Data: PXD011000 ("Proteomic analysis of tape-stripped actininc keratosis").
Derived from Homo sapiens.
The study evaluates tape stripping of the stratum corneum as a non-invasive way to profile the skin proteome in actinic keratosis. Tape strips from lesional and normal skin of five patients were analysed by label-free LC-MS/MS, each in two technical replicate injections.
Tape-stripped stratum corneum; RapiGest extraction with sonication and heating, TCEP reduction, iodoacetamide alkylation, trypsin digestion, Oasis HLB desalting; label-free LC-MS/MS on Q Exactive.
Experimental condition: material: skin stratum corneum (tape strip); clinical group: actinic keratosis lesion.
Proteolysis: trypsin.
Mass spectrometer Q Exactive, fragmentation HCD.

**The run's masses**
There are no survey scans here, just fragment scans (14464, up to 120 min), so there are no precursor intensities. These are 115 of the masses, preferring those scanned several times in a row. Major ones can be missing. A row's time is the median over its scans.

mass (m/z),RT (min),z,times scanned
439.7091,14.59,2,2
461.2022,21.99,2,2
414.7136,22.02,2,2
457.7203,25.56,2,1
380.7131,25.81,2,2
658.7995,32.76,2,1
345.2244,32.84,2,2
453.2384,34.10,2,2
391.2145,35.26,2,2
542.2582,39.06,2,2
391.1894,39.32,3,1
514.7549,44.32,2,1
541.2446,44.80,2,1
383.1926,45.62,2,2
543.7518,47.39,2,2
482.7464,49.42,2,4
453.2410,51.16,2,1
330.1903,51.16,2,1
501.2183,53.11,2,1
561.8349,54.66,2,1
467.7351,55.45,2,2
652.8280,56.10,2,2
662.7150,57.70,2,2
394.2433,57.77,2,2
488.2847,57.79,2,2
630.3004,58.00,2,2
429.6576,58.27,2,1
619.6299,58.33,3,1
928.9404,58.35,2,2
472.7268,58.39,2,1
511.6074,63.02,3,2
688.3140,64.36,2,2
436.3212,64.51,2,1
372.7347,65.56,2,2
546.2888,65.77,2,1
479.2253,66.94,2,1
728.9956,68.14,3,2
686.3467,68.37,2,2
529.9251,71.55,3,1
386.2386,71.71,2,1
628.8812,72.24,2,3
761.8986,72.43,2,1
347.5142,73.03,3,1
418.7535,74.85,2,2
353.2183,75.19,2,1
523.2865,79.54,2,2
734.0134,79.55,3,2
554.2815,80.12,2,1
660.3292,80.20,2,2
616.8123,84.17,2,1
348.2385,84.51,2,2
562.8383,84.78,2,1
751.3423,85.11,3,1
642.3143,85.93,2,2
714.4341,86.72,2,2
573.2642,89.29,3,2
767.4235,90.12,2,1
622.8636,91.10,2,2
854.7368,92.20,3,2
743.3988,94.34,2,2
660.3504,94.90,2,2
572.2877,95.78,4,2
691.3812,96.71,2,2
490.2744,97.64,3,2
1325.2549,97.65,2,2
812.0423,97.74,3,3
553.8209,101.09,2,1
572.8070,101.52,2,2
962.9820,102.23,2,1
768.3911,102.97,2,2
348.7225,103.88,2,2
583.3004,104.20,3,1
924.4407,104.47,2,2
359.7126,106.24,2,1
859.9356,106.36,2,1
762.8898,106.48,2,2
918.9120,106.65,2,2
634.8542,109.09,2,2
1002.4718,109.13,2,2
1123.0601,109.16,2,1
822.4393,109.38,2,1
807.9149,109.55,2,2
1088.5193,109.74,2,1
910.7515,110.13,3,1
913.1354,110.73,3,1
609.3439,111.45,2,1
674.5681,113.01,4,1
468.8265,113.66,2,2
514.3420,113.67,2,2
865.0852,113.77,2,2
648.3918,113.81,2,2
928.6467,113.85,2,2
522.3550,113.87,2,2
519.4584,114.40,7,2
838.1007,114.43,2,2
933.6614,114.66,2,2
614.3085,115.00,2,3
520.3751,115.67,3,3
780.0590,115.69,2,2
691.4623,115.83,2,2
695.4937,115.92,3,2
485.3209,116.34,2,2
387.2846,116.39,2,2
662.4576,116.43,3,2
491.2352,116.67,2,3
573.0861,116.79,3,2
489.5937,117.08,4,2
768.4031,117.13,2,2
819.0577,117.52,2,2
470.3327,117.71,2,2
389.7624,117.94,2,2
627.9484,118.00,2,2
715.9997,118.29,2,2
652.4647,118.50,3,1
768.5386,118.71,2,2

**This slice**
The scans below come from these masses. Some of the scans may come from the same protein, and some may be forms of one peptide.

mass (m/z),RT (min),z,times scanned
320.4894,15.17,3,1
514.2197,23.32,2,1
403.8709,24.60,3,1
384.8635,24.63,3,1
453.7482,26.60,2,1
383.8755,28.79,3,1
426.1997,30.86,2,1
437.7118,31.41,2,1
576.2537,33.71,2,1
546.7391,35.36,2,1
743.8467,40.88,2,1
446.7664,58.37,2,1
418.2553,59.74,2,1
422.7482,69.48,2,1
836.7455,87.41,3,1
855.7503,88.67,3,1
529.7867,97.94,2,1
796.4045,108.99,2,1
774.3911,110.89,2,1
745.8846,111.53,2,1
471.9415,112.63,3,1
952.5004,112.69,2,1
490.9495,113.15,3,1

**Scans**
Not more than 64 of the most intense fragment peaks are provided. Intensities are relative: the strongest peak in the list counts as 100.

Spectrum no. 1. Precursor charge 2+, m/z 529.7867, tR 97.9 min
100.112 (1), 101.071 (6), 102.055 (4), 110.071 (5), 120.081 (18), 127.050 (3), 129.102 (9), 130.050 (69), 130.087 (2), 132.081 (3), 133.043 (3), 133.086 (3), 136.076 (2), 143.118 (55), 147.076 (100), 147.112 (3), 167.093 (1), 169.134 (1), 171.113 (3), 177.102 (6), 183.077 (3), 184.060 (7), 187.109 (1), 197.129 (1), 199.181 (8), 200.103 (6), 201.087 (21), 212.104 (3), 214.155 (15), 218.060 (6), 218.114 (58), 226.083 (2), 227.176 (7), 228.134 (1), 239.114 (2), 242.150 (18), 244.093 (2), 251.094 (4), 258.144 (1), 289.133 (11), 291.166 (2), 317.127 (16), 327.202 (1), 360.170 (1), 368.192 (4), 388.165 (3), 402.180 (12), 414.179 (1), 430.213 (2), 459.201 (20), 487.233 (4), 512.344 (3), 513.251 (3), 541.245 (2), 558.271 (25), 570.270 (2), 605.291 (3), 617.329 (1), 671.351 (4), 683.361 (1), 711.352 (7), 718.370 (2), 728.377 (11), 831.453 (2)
First choice: (cam)-LAC(cam)GVIGIAQ [90%]
Protein: Superoxide dismutase [Cu-Zn] (SOD1, P00441)
Explained peaks:
immonium Q	101.071
y1-NH3	130.050
immonium C(cam)	133.043
a1	143.118
y1	147.076
b1	171.113
y2-H2O	200.103
y2-NH3	201.087
a2	214.155
internal C(cam)G	218.060
y2	218.114
b2	242.150
internal C(cam)GV	317.127
internal GVIG	327.202
internal AC(cam)GV	388.165
b3	402.180
internal C(cam)GVI	430.213
b4	459.201
b5	558.271
b6	671.351
b7	728.377

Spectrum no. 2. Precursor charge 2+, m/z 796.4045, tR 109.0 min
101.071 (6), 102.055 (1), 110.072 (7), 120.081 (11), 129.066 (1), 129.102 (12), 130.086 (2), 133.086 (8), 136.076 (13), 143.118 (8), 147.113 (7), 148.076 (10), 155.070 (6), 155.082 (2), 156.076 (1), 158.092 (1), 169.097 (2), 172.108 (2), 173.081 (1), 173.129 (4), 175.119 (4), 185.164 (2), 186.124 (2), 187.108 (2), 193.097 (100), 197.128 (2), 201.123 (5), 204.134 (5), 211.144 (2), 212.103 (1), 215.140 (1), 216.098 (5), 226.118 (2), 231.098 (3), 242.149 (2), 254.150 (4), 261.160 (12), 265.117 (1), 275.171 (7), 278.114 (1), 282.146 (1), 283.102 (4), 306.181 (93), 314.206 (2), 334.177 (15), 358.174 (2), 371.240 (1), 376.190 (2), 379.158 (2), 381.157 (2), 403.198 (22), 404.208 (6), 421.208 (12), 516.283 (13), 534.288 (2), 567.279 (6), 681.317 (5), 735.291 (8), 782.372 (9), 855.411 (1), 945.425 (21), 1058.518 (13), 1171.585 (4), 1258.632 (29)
First choice: (cam)-YISLIYTNYEAGK [70%]; else another sequence or form [30%]
Protein: Glutathione S-transferase P (GSTP1, P09211), if the peptide is right
Explained peaks:
internal AG-CO	101.071
immonium E	102.055
internal AG	129.066
y1-H2O	129.102
y1-NH3	130.086
immonium Y	136.076
y1	147.113
internal IS-CO	173.129
y2-H2O	186.124
y2-NH3	187.108
a1	193.097
internal IS	201.123
y2	204.134
internal TN	216.098
internal YT	265.117
y3	275.171
internal NY	278.114
a2	306.181
internal ISL	314.206
b2	334.177
internal YTN	379.158
b3-H2O	403.198
y4	404.208
b3	421.208
b4-H2O	516.283
b4	534.288
y5	567.279
y6	681.317
y7	782.372
y8	945.425
y9	1058.518
y10	1171.585
y11	1258.632

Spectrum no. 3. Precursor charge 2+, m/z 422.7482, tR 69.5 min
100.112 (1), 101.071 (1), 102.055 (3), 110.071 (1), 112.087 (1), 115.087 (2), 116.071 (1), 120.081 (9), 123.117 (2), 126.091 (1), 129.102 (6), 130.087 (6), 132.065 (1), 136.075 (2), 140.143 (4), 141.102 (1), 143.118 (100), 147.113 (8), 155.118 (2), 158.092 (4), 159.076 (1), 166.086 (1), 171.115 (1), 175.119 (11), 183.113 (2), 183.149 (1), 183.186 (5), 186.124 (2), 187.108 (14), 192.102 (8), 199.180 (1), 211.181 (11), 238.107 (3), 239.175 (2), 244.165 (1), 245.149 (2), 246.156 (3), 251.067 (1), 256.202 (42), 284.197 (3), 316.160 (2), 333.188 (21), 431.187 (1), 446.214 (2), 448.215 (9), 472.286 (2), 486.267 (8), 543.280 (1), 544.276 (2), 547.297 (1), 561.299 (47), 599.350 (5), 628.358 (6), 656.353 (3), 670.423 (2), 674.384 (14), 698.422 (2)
First choice: (cam)-LILDSAR [90%]
Protein: Transketolase (TKT, P29401)
Explained peaks:
immonium R-NH3	112.087
a1	143.118
y1-NH3	158.092
internal SA	159.076
b1	171.115
y1	175.119
y2	246.156
a2	256.202
b2	284.197
y3-NH3	316.160
y3	333.188
y4-NH3	431.187
y4	448.215
y5-NH3	544.276
y5	561.299
y6	674.384

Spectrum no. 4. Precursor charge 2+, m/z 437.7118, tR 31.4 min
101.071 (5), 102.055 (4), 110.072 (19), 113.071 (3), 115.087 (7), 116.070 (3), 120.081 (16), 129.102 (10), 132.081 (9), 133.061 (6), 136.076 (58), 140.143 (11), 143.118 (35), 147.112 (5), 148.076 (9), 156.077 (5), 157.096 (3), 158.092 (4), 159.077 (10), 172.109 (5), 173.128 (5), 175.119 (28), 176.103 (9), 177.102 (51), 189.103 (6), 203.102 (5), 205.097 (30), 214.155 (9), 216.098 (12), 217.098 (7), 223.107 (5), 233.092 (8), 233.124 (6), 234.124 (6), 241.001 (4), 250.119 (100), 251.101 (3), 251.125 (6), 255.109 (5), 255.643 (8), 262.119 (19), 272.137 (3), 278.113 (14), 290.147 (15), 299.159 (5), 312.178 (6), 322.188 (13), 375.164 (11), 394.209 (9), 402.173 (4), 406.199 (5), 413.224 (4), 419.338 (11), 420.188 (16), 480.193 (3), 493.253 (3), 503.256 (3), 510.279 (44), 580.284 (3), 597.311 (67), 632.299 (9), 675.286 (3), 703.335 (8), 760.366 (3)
First choice: (cam)-GYSPTHR [80%]; else another sequence or form [20%]
Protein: Filaggrin (FLG, P20930), if the peptide is right
Explained peaks:
immonium H	110.072
immonium Y	136.076
y1-NH3	158.092
y1	175.119
internal YS-CO	223.107
internal YS-H2O	233.092
a2	250.119
internal YS	251.101
y4++	255.643
b2	278.113
y5++	299.159
y2	312.178
y3	413.224
y4-NH3	493.253
y4	510.279
y5-NH3	580.284
y5	597.311
y6	760.366

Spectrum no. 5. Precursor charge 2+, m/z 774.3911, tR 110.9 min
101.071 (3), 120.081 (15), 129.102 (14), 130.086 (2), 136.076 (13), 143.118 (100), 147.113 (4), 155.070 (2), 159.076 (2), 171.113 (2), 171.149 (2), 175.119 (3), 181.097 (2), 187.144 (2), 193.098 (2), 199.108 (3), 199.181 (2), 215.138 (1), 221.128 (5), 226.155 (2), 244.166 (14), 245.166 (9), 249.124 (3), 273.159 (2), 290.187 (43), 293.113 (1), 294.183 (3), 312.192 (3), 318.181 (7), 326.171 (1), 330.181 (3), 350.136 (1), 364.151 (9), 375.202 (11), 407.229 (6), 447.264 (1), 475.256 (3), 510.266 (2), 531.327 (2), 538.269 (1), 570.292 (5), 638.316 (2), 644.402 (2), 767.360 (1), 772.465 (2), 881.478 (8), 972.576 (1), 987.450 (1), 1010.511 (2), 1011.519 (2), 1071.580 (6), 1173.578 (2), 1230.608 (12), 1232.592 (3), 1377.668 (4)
First choice: (cam)-LFGYEPTIYYPK [90%]
Protein: NAD(P)H-hydrate epimerase (NAXE, Q8NCW5)
Explained peaks:
immonium F	120.081
y1-H2O	129.102
y1-NH3	130.086
immonium Y	136.076
a1	143.118
y1	147.113
b1	171.113
internal PT-H2O	181.097
internal TI-CO	187.144
internal PT	199.108
internal TI	215.138
y2-H2O	226.155
y2	244.166
a2	290.187
internal YE	293.113
internal PTI-H2O	294.183
internal PTI	312.192
b2	318.181
internal GYE	350.136
b3	375.202
y3	407.229
internal PTIY	475.256
b4	538.269
y4	570.292
internal PTIYY	638.316
y7	881.478
y8	1010.511
y8 isotope	1011.519
y9	1173.578
y10	1230.608
y11	1377.668

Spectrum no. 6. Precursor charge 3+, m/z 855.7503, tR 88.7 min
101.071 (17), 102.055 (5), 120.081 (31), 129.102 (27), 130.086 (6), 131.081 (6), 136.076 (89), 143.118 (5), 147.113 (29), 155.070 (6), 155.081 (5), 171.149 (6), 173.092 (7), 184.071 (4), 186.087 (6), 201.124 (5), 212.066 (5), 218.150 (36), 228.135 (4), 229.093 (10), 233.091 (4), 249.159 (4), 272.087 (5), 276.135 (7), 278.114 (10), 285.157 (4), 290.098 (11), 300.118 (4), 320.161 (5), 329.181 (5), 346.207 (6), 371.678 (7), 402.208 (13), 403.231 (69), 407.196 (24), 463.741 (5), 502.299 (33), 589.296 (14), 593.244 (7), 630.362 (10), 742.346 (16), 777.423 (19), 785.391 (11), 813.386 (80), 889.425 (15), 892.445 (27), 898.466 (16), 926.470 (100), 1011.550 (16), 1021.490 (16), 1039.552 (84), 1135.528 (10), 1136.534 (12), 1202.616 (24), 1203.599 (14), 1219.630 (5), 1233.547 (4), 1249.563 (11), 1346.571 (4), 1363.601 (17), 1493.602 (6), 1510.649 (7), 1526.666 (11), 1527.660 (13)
First choice: (cam)-TSRPENAIIYNNNEDFQVGQAK [70%]; else another sequence or form [30%]
Protein: Transketolase (TKT, P29401), if the peptide is right
Explained peaks:
immonium Q	101.071
immonium E	102.055
immonium F	120.081
y1-H2O	129.102
y1-NH3	130.086
a1	131.081
immonium Y	136.076
y1	147.113
internal NA	186.087
y2-NH3	201.124
y2	218.150
internal QV	228.135
internal NN	229.093
internal FQ	276.135
internal YN	278.114
internal QVG	285.157
y3-NH3	329.181
y3	346.207
b6++	371.678
b3	402.208
y4	403.231
b7++	407.196
b8++	463.741
y5	502.299
y6	630.362
b6	742.346
y7	777.423
a7	785.391
b7	813.386
y8	892.445
b8	926.470
y9	1021.490
b9	1039.552
y10	1135.528
y10 isotope	1136.534
b10	1202.616
y11	1249.563
y12	1363.601
y13	1526.666
y13 isotope	1527.660

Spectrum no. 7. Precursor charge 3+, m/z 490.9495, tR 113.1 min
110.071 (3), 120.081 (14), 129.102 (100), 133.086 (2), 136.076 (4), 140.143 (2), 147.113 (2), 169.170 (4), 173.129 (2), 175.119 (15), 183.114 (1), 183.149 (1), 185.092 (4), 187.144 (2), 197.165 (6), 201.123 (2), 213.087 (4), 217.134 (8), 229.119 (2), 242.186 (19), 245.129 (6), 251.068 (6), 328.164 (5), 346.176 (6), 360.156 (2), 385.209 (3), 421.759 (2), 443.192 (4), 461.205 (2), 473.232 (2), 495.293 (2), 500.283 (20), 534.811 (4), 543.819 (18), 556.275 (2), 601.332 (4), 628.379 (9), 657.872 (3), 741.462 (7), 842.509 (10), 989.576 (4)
First choice: (cam)-VLDPFTIKPLDR [90%]
Protein: Transketolase (TKT, P29401)
Explained peaks:
immonium F	120.081
a1	129.102
y1	175.119
internal DP-CO	185.092
internal LD-CO	201.123
internal DP	213.087
internal PF-CO	217.134
internal LD	229.119
a2	242.186
internal PF	245.129
internal PFT-H2O	328.164
internal PFT	346.176
internal DPF	360.156
b3	385.209
y7++	421.759
internal DPFT	461.205
y8++	495.293
y4	500.283
b9++	534.811
y9++	543.819
y10++	601.332
y5	628.379
y11++	657.872
y6	741.462
y7	842.509
y8	989.576

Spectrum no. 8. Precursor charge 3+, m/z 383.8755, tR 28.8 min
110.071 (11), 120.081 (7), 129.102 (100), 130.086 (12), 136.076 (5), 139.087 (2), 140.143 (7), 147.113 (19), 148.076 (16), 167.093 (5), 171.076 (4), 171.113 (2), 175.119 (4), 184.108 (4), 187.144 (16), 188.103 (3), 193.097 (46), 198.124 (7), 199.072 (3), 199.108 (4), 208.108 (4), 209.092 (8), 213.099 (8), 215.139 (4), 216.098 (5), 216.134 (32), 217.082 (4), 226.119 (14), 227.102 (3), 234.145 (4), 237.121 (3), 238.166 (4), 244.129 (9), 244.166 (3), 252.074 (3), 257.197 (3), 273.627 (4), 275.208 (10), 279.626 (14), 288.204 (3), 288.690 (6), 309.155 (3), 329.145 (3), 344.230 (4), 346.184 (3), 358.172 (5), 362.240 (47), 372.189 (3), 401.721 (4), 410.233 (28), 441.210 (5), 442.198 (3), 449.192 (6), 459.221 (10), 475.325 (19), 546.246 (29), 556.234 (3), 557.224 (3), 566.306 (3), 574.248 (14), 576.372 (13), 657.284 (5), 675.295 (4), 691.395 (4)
First choice: DKNTDTLSKK [99%]
Protein: Filaggrin (FLG, P20930)
Explained peaks:
y1-H2O	129.102
y1-NH3	130.086
y1	147.113
b3-NH3++	171.076
a2	216.134
b2-H2O	226.119
b2-NH3	227.102
y4++	238.166
b2	244.129
y2-H2O	257.197
y2	275.208
y5++	288.690
b6-H2O++	329.145
y3-H2O	344.230
b3	358.172
y3	362.240
b4-H2O	441.210
b4-NH3	442.198
b4	459.221
y4	475.325
b5-H2O	556.234
b5-NH3	557.224
b5	574.248
y5	576.372
b6-H2O	657.284
b6	675.295
y6	691.395

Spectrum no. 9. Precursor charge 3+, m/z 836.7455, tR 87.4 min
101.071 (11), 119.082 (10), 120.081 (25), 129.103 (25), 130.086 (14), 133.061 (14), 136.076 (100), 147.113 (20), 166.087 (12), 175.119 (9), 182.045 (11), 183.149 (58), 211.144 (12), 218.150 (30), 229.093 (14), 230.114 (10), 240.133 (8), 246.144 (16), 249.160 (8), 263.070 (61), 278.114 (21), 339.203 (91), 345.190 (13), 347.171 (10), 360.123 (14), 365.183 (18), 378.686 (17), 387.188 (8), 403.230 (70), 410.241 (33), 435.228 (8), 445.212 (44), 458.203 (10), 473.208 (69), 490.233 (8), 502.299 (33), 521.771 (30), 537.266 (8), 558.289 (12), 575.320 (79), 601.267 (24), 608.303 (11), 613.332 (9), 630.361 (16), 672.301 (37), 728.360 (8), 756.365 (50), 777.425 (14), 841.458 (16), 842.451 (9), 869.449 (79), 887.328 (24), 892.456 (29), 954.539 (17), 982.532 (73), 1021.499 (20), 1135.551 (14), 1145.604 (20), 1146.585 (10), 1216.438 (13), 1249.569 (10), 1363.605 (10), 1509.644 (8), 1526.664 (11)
First choice: TSRPENAIIYNNNEDFQVGQAK [99%]
Protein: Transketolase (TKT, P29401)
Explained peaks:
immonium Q	101.071
immonium F	120.081
y1-H2O	129.103
y1-NH3	130.086
immonium Y	136.076
y1	147.113
y2	218.150
internal NN	229.093
internal YN	278.114
b3	345.190
b7++	378.686
y4	403.230
b8++	435.228
internal DFQV	490.233
y5	502.299
y6-NH3	613.332
y6	630.361
b7	756.365
y7	777.425
a8	841.458
b8	869.449
y8	892.456
a9	954.539
b9	982.532
y9	1021.499
y10	1135.551
b10	1145.604
y11	1249.569
y13-NH3	1509.644

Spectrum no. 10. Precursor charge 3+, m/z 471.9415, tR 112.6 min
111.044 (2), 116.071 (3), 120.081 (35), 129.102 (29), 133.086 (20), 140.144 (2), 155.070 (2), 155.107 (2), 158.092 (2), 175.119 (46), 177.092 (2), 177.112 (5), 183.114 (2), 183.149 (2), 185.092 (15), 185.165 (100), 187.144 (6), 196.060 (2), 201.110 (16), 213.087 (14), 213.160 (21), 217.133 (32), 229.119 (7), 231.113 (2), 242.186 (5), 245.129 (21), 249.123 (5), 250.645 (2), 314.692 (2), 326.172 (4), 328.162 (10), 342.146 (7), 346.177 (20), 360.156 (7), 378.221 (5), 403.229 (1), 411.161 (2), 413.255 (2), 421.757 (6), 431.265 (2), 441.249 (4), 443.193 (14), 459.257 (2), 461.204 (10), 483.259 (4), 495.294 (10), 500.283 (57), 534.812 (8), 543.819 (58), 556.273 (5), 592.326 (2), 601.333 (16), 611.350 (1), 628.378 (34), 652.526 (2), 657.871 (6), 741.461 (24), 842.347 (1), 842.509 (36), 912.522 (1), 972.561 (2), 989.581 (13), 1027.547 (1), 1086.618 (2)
Relative to scan 7, the neutral mass is about 57.02 Da lighter. Recurring here: that scan's y6, y7, y7++, y8, y8++, y9++, y10++ and y11++.
First choice: VLDPFTIKPLDR [99%]
Protein: Transketolase (TKT, P29401)
Explained peaks:
immonium F	120.081
y1-NH3	158.092
y1	175.119
internal DP-CO	185.092
a2	185.165
internal DP	213.087
b2	213.160
internal PF-CO	217.133
internal LD	229.119
internal FT-H2O	231.113
internal IK	242.186
internal PF	245.129
internal FT	249.123
y4++	250.645
y5++	314.692
internal LDP	326.172
internal PFT	346.177
internal DPF	360.156
y3	403.229
y7++	421.757
internal PFTI	459.257
internal DPFT	461.204
y4-NH3	483.259
y8++	495.294
y4	500.283
y9-H2O++	534.812
y9++	543.819
y10-H2O++	592.326
y10++	601.333
y5-NH3	611.350
y5	628.378
y11++	657.871
y6	741.461
y7	842.509
y8-NH3	972.561
y8	989.581

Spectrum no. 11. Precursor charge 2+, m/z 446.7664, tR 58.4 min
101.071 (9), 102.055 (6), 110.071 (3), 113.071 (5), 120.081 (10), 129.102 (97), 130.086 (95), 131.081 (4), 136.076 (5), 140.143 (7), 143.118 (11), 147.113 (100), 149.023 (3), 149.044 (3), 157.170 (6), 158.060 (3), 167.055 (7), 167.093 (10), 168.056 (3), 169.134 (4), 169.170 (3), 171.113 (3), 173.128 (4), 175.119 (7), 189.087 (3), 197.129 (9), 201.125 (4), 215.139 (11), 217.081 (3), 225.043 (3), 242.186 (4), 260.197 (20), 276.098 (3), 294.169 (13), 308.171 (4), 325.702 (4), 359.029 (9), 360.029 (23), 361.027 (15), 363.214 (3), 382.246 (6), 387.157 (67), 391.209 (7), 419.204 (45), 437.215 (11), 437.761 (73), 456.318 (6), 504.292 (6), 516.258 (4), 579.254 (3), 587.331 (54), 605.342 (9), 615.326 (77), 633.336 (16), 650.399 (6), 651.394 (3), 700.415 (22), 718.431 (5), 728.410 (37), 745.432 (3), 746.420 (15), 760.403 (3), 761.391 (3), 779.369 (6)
First choice: ELH(cam)PVLK [90%]
Protein: Filaggrin-2 (FLG2, Q5D862)
Explained peaks:
a1	102.055
immonium H	110.071
y1-H2O	129.102
y1-NH3	130.086
y1	147.113
internal PV-CO	169.134
internal PV	197.129
a2	215.139
y2-H2O	242.186
y2	260.197
internal LH(cam)	308.171
y5++	325.702
y6++	382.246
internal H(cam)PV	391.209
b3-H2O	419.204
b3	437.215
parent-H2O++	437.761
y4	456.318
internal LH(cam)PV	504.292
b4-H2O	516.258
a5	605.342
b5-H2O	615.326
b5	633.336
y5	650.399
b6-H2O	728.410
b6	746.420

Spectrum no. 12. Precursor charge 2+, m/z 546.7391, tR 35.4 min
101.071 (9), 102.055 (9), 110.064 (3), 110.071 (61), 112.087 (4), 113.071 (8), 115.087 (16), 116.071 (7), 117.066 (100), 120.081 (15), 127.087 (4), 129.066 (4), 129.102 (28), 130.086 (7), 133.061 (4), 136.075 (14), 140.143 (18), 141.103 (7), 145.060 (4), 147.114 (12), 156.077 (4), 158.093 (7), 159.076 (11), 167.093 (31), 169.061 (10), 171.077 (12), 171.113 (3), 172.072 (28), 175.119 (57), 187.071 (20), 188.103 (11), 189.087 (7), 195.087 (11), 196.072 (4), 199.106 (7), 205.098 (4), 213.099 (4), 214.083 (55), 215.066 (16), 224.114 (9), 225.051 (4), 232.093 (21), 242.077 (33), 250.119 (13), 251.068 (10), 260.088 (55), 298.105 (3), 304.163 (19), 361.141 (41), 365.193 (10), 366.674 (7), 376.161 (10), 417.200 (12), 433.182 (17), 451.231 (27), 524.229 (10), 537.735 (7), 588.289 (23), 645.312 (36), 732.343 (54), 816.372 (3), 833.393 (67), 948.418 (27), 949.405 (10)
First choice: (cam)-SDTSGHFER [90%]
Protein: Annexin A7 (ANXA7, P20073)
Explained peaks:
immonium E	102.055
immonium H	110.071
immonium R-NH3	112.087
a1	117.066
immonium F	120.081
b1	145.060
y1-NH3	158.093
internal GH-CO	167.093
internal TS-H2O	171.077
y1	175.119
internal TS	189.087
internal GH	195.087
a2	232.093
b2-H2O	242.077
b2	260.088
y2	304.163
y6++	366.674
y7++	417.200
y3	451.231
parent-H2O++	537.735
y4	588.289
y5	645.312
y6	732.343
y7-NH3	816.372
y7	833.393
y8	948.418

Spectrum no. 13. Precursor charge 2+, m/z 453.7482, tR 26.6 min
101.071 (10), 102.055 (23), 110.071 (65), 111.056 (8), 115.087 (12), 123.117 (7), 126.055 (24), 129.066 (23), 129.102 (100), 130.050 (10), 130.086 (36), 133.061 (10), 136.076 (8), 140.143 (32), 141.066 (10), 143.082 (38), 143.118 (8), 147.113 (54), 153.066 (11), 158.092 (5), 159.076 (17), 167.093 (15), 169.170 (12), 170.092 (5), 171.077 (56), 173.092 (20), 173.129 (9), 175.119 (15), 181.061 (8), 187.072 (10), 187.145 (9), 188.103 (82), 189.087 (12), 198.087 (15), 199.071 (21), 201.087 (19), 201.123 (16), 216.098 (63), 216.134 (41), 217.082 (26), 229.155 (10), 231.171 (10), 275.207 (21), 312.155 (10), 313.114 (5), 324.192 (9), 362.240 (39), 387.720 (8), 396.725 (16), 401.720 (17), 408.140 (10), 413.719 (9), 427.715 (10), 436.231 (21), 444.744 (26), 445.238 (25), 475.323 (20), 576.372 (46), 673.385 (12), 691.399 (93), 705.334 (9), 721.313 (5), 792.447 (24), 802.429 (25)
Relative to scan 8, the neutral mass is about 243.12 Da lighter. Recurring here: scan 8's y1, y2, y3, y4, y5 and y6. Moved by the same mass: that scan's b4 to 216.098 (b2 here).
First choice: NTDTLSKK [99%]
Protein: Filaggrin (FLG, P20930)
Explained peaks:
y1-H2O	129.102
y1-NH3	130.086
y1	147.113
internal LS-CO	173.129
a2	188.103
internal TD-CO	189.087
b2-H2O	198.087
b2-NH3	199.071
internal LS	201.123
b2	216.098
internal SK	216.134
internal TD	217.082
y2	275.207
b3-H2O	313.114
y3	362.240
y7-H2O++	387.720
y7++	396.725
parent-H2O++	444.744
parent-NH3++	445.238
y4	475.323
y5	576.372
y6-H2O	673.385
y6	691.399
y7	792.447

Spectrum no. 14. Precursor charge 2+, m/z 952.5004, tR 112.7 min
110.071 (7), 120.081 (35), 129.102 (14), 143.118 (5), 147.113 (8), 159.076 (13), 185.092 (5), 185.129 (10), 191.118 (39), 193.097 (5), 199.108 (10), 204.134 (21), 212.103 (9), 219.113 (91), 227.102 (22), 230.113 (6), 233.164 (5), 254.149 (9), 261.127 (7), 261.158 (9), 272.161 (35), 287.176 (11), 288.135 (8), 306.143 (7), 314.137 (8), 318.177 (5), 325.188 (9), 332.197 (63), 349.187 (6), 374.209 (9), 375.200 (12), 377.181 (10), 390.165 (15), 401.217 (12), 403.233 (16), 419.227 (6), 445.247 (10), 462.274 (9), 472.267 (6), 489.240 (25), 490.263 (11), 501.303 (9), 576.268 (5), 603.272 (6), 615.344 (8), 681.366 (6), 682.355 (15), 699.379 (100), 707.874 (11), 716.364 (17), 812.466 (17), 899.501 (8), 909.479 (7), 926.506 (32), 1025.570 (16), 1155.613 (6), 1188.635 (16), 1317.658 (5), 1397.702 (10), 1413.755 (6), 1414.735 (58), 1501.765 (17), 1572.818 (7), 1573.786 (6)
First choice: AFLASPEYVNLPINGNGK [99%]
Protein: Glutathione S-transferase P (GSTP1, P09211)
Explained peaks:
immonium F	120.081
y1-H2O	129.102
y1	147.113
internal AS	159.076
internal SP	185.092
internal LA	185.129
a2	191.118
internal PE-CO	199.108
y2	204.134
b2	219.113
internal PE	227.102
internal FL-CO	233.164
internal LAS-H2O	254.149
internal FL	261.158
internal LAS	272.161
internal SPE	314.137
y3	318.177
internal NLP	325.188
b3	332.197
y4	375.200
internal YVN	377.181
internal PEY	390.165
b4	403.233
internal FLAS	419.227
a5	462.274
y5	489.240
b5	490.263
y7-NH3	682.355
y7	699.379
y13++	707.874
b7	716.364
y8	812.466
y9-NH3	909.479
y9	926.506
y10	1025.570
y11	1188.635
y13-NH3	1397.702
y13	1414.735
y14	1501.765
y15	1572.818

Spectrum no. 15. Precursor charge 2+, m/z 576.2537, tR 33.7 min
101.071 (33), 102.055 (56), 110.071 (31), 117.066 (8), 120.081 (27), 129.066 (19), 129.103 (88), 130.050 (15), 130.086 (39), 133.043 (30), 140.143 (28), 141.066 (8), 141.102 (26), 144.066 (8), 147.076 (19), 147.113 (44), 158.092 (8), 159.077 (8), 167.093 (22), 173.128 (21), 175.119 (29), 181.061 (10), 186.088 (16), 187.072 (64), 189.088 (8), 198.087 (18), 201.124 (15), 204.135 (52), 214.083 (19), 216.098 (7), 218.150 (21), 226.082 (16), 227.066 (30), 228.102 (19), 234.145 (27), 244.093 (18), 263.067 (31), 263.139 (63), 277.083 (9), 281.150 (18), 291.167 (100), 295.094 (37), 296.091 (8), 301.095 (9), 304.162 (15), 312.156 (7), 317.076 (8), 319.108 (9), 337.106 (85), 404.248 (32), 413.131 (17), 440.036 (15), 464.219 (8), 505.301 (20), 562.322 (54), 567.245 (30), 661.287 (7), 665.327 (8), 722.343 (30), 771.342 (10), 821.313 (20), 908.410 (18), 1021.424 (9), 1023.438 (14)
First choice: none found

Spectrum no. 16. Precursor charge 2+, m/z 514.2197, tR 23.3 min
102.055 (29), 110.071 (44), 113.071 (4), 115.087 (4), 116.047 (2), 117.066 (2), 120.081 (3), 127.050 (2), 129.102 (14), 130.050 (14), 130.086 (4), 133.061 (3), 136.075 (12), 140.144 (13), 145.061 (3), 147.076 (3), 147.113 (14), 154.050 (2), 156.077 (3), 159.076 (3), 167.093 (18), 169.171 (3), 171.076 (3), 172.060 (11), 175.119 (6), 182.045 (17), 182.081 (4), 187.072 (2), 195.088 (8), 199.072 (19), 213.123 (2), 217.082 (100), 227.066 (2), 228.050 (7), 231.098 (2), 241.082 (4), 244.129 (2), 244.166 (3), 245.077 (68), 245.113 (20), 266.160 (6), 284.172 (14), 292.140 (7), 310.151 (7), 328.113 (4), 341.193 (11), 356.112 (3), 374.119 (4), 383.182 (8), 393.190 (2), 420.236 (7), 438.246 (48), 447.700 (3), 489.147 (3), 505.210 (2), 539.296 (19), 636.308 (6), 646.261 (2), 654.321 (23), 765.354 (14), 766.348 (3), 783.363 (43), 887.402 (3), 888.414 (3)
First choice: DEEDTPGHK [99%]
Protein: Filaggrin-2 (FLG2, Q5D862)
Explained peaks:
immonium E	102.055
immonium H	110.071
y1-H2O	129.102
y1-NH3	130.086
y1	147.113
internal GH-CO	167.093
internal GH	195.088
a2	217.082
b2-H2O	227.066
b2	245.077
y2-H2O	266.160
y2	284.172
internal PGH	292.140
y3	341.193
b3-H2O	356.112
b3	374.119
y7-H2O++	383.182
internal TPGH	393.190
y4-H2O	420.236
y4	438.246
y8-H2O++	447.700
b4	489.147
parent-H2O++	505.210
y5	539.296
y6-H2O	636.308
y6	654.321
y7-H2O	765.354
y7	783.363

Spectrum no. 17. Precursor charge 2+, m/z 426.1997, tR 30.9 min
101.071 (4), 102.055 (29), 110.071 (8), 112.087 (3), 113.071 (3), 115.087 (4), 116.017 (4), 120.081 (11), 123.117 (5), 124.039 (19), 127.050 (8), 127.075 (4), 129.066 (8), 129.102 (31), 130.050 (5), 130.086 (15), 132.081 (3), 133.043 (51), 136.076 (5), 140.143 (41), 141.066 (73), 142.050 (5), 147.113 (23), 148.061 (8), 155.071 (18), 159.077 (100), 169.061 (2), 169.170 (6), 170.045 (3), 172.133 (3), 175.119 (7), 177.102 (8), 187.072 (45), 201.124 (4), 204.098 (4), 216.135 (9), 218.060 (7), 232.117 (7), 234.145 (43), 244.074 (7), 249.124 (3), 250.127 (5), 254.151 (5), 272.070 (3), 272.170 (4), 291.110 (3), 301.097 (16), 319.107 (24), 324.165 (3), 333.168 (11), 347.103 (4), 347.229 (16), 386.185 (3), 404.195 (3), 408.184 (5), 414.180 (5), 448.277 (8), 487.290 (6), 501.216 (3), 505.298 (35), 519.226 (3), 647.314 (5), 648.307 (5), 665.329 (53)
First choice: GEC(cam)GTLSK [99%]
Protein: Filaggrin-2 (FLG2, Q5D862)
Explained peaks:
immonium E	102.055
y1-H2O	129.102
y1-NH3	130.086
immonium C(cam)	133.043
y1	147.113
a2	159.077
b2-H2O	169.061
b2	187.072
internal LS	201.124
y2-H2O	216.135
internal C(cam)G	218.060
y2	234.145
a3	319.107
y6-H2O++	324.165
y6++	333.168
b3	347.103
y3	347.229
y4	448.277
y5-H2O	487.290
y5	505.298
y6-H2O	647.314
y6-NH3	648.307
y6	665.329

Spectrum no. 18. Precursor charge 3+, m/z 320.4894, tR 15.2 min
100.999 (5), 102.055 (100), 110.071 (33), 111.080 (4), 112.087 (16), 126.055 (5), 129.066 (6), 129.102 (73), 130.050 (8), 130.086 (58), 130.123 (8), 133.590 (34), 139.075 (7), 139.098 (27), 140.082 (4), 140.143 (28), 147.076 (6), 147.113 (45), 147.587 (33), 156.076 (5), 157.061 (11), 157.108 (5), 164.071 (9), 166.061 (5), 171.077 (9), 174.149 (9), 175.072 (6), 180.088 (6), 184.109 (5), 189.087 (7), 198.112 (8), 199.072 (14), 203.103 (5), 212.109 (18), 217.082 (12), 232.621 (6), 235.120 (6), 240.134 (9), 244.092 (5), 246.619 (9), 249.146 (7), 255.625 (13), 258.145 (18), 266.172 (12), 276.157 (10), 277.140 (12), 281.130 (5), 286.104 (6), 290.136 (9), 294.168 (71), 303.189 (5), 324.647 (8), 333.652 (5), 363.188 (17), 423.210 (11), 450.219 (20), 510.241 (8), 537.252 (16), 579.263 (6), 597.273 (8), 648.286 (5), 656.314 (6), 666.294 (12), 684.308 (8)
First choice: RHESSSEK [99%]
Protein: Filaggrin (FLG, P20930)
Explained peaks:
immonium E	102.055
immonium H	110.071
immonium R-NH3	112.087
y1-H2O	129.102
y1-NH3	130.086
b2-NH3++	139.075
internal SS-CO	147.076
y1	147.113
b2++	147.587
internal SS-H2O	157.061
internal SS	175.072
internal ES-CO	189.087
internal ES-H2O	199.072
b3-H2O++	203.103
b3++	212.109
internal ES	217.082
b4-H2O++	246.619
b4++	255.625
y2-H2O	258.145
a2	266.172
y2	276.157
b2-NH3	277.140
b5-H2O++	290.136
b2	294.168
y6-H2O++	324.647
y6++	333.652
y3	363.188
b3	423.210
y4	450.219
b4	510.241
y5	537.252
b5-H2O	579.263
b5	597.273
y6-H2O	648.286
a6	656.314
y6	666.294
b6	684.308

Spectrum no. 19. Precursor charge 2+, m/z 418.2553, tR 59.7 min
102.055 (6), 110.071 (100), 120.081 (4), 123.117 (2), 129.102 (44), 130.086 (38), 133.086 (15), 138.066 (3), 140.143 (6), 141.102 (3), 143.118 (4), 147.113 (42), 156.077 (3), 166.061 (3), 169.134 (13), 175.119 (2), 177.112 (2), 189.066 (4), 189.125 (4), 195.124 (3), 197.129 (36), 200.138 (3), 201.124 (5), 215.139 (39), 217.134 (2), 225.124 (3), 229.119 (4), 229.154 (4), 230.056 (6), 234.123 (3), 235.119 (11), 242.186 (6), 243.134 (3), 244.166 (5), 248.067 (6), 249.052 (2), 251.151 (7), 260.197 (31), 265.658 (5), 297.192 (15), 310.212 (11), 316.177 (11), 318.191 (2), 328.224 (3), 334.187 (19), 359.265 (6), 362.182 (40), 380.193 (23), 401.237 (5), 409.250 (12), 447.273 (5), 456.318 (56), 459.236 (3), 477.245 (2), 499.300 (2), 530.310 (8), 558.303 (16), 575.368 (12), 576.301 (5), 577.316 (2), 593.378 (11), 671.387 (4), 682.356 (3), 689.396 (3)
Relative to scan 11, the neutral mass is about 57.02 Da lighter. Recurring here: scan 11's y1, y2 and y4. Shifted by that mass, divided by the ion's charge: that scan's b3 to 380.193, b6 to 689.396, y5 to 593.378, y5++ to 297.192.
First choice: ELHPVLK [95%]
Protein: Filaggrin-2 (FLG2, Q5D862)
Explained peaks:
a1	102.055
immonium H	110.071
y1-H2O	129.102
y1-NH3	130.086
y1	147.113
internal PV-CO	169.134
internal PV	197.129
a2	215.139
b2-H2O	225.124
internal HP	235.119
y2-H2O	242.186
b2	243.134
internal LH	251.151
y2	260.197
y5++	297.192
internal PVL	310.212
internal HPV	334.187
y3	359.265
b3-H2O	362.182
b3	380.193
parent-H2O++	409.250
internal LHPV	447.273
y4	456.318
b4-H2O	459.236
b4	477.245
b5-H2O	558.303
y5	593.378
b6-H2O	671.387
b6	689.396

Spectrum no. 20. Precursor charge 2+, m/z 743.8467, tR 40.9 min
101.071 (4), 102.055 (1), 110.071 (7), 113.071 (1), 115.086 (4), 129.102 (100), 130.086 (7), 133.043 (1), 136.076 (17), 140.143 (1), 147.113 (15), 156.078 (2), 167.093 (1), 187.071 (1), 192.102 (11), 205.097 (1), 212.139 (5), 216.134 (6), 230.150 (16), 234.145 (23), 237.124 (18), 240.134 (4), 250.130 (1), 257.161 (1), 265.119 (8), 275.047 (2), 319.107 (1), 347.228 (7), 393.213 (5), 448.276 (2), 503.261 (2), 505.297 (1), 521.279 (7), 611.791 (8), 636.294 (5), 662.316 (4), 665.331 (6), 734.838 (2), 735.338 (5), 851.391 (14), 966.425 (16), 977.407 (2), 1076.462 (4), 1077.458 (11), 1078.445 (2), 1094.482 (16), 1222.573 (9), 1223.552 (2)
Compared with scan 17, this peptide measures about 635.29 Da heavier. The peaks in common include that scan's y1, y2, y3, y4, y5 and y6.
First choice: YTKQDGEC(cam)GTLSK [99%]
Protein: Filaggrin-2 (FLG2, Q5D862)
Explained peaks:
immonium Q	101.071
immonium E	102.055
y1-H2O	129.102
y1-NH3	130.086
immonium C(cam)	133.043
immonium Y	136.076
y1	147.113
internal GE	187.071
internal TK-H2O	212.139
y2-H2O	216.134
internal TK	230.150
y2	234.145
a2	237.124
internal KQ	257.161
b2	265.119
internal C(cam)GT	319.107
y3	347.228
b3	393.213
y4	448.276
b4-H2O	503.261
y5	505.297
b4	521.279
y11++	611.791
b5	636.294
y12++	662.316
y6	665.331
parent-H2O++	734.838
parent-NH3++	735.338
y8	851.391
y9	966.425
y10-H2O	1076.462
y10-NH3	1077.458
y10	1094.482
y11	1222.573

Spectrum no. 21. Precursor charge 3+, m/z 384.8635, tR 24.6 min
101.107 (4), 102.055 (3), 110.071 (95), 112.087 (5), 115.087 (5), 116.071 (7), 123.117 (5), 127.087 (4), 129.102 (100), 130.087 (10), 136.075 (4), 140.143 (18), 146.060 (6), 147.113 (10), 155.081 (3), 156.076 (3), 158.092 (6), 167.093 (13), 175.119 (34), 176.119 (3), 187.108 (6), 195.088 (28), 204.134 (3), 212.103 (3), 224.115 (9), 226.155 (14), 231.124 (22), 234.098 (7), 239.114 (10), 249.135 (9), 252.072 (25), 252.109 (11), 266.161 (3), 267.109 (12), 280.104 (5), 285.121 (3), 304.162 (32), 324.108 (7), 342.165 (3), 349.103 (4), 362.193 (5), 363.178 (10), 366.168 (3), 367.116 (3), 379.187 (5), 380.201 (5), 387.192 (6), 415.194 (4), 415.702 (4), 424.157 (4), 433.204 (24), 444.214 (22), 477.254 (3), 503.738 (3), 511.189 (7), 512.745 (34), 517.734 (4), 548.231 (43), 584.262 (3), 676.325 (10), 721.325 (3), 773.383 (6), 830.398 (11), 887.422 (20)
First choice: KHGGPKDEER [99%]
Protein: Superoxide dismutase [Cu-Zn] (SOD1, P00441)
Explained peaks:
a1	101.107
immonium E	102.055
immonium H	110.071
immonium R-NH3	112.087
internal GP-CO	127.087
internal GP	155.081
y1-NH3	158.092
internal HG-CO	167.093
y1	175.119
internal HG	195.088
internal GGP	212.103
internal PK	226.155
b2-NH3	249.135
internal HGG	252.109
b2	266.161
y2	304.162
y9+++	342.165
b4-H2O	362.193
b4-NH3	363.178
parent-NH3+++	379.187
b4	380.201
y6++	387.192
y3-H2O	415.194
y7++	415.702
y3	433.204
y8++	444.214
b5	477.254
y9-H2O++	503.738
y9++	512.745
y4	548.231
y5	676.325
y6	773.383
y7	830.398
y8	887.422

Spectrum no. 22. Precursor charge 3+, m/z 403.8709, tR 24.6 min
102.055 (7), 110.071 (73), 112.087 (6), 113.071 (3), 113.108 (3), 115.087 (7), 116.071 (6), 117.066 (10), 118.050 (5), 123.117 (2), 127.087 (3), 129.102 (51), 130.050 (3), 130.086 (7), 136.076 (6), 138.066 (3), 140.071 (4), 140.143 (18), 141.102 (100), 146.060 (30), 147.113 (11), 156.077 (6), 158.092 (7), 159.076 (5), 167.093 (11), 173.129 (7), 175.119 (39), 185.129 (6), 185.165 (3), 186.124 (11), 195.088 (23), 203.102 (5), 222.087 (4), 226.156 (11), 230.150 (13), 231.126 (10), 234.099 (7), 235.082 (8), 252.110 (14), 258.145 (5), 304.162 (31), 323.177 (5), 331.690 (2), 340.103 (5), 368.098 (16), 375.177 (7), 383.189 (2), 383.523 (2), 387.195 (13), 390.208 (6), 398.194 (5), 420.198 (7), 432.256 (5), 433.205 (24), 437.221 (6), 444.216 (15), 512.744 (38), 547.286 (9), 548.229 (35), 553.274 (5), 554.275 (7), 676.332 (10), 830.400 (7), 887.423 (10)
Relative to scan 21, the neutral mass is about 57.02 Da heavier. Shared peaks include that scan's y3, y4, y5, y6++, y7, y8, y8++ and y9++. Shifted by that mass: that scan's b4 to 437.221.
First choice: (cam)-KHGGPKDEER [75%]; else KH(cam)GGPKDEER [5%]; else K(cam)HGGPKDEER [5%]
Protein: Superoxide dismutase [Cu-Zn] (SOD1, P00441)
Explained peaks, taking the likeliest candidate:
immonium E	102.055
immonium H	110.071
immonium R-NH3	112.087
y1-NH3	158.092
internal HG-CO	167.093
y1	175.119
b1	186.124
internal HG	195.088
internal PK	226.156
internal HGG	252.110
y2	304.162
b6++	331.690
y6++	387.195
parent-NH3+++	398.194
b4-NH3	420.198
y3	433.205
b4	437.221
y8++	444.216
y9++	512.744
y4	548.229
y5	676.332
y7	830.400
y8	887.423

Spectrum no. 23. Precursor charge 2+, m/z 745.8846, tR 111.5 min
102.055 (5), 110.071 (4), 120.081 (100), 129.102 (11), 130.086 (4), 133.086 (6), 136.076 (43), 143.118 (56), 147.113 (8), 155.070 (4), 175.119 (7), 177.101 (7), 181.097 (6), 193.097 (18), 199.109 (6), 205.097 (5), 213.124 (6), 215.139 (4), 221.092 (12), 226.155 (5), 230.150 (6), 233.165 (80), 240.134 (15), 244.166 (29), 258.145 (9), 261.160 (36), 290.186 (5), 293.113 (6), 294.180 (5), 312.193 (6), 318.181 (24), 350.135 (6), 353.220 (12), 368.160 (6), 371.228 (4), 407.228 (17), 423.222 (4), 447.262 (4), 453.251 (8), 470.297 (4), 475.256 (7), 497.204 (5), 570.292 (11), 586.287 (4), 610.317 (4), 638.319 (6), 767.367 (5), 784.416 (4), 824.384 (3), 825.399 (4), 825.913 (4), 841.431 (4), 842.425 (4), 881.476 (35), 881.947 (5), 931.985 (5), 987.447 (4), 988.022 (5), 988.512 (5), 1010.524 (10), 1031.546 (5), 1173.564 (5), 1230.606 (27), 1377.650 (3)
Compared with scan 5, the neutral mass is about 57.01 Da lighter. The peaks in common include that scan's y1, y2, y3, y4, y7, y8 and y10. Shifted by that mass: scan 5's b2 to 261.160, b3 to 318.181.
First choice: LFGYEPTIYYPK [99%]
Protein: NAD(P)H-hydrate epimerase (NAXE, Q8NCW5)
Explained peaks:
immonium E	102.055
immonium F	120.081
y1-H2O	129.102
y1-NH3	130.086
immonium Y	136.076
y1	147.113
internal FG-CO	177.101
internal PT-H2O	181.097
internal GY-CO	193.097
internal PT	199.109
internal FG	205.097
internal TI	215.139
internal GY	221.092
y2-H2O	226.155
a2	233.165
y2	244.166
b2	261.160
a3	290.186
internal YE	293.113
internal PTI-H2O	294.180
internal PTI	312.193
b3	318.181
internal GYE	350.135
internal FGY	368.160
y3	407.228
internal PTIY	475.256
internal FGYE	497.204
y4	570.292
internal PTIYY	638.319
y6	784.416
y7	881.476
y8	1010.524
y10	1230.606

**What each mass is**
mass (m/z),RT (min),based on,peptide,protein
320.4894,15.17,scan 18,RHESSSEK,FLG
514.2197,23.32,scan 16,DEEDTPGHK,FLG2
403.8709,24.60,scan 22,(cam)-KHGGPKDEER (site uncertain),SOD1
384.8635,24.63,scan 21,KHGGPKDEER,SOD1
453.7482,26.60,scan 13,NTDTLSKK,FLG
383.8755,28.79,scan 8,DKNTDTLSKK,FLG
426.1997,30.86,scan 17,GEC(cam)GTLSK,FLG2
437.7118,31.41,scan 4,(cam)-GYSPTHR (uncertain),"FLG, if the peptide is right"
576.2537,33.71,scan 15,unassigned,-
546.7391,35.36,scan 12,(cam)-SDTSGHFER,ANXA7
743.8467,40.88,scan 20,YTKQDGEC(cam)GTLSK,FLG2
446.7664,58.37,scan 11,ELH(cam)PVLK,FLG2
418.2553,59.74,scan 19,ELHPVLK,FLG2
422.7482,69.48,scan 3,(cam)-LILDSAR,TKT
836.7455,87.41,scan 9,TSRPENAIIYNNNEDFQVGQAK,TKT
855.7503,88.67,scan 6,(cam)-TSRPENAIIYNNNEDFQVGQAK (uncertain),"TKT, if the peptide is right"
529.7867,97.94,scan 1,(cam)-LAC(cam)GVIGIAQ,SOD1
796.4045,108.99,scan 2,(cam)-YISLIYTNYEAGK (uncertain),"GSTP1, if the peptide is right"
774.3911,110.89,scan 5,(cam)-LFGYEPTIYYPK,NAXE
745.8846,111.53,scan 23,LFGYEPTIYYPK,NAXE
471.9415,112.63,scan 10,VLDPFTIKPLDR,TKT
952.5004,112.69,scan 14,AFLASPEYVNLPINGNGK,GSTP1
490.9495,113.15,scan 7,(cam)-VLDPFTIKPLDR,TKT

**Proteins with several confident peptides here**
- Scans 1, 21 and 22: 2 peptides of Superoxide dismutase [Cu-Zn] (SOD1, P00441). These scans cover residues 71-80 and 145-154 of its 154 residues.
- Scans 3, 7, 9 and 10: 3 peptides of Transketolase (TKT, P29401). These scans cover residues 472-493, 531-542 and 544-550 of its 623 residues. Scan 6 may belong here too.
- Scans 8, 13 and 18: 3 peptides of Filaggrin (FLG, P20930). These scans cover residues 22-31 and 151-158 of its 4061 residues. Scan 4 may belong here too.
- Scans 11, 16, 17, 19 and 20: 4 peptides of Filaggrin-2 (FLG2, Q5D862). These scans cover residues 18-30, 40-46 and 118-126 of its 2391 residues.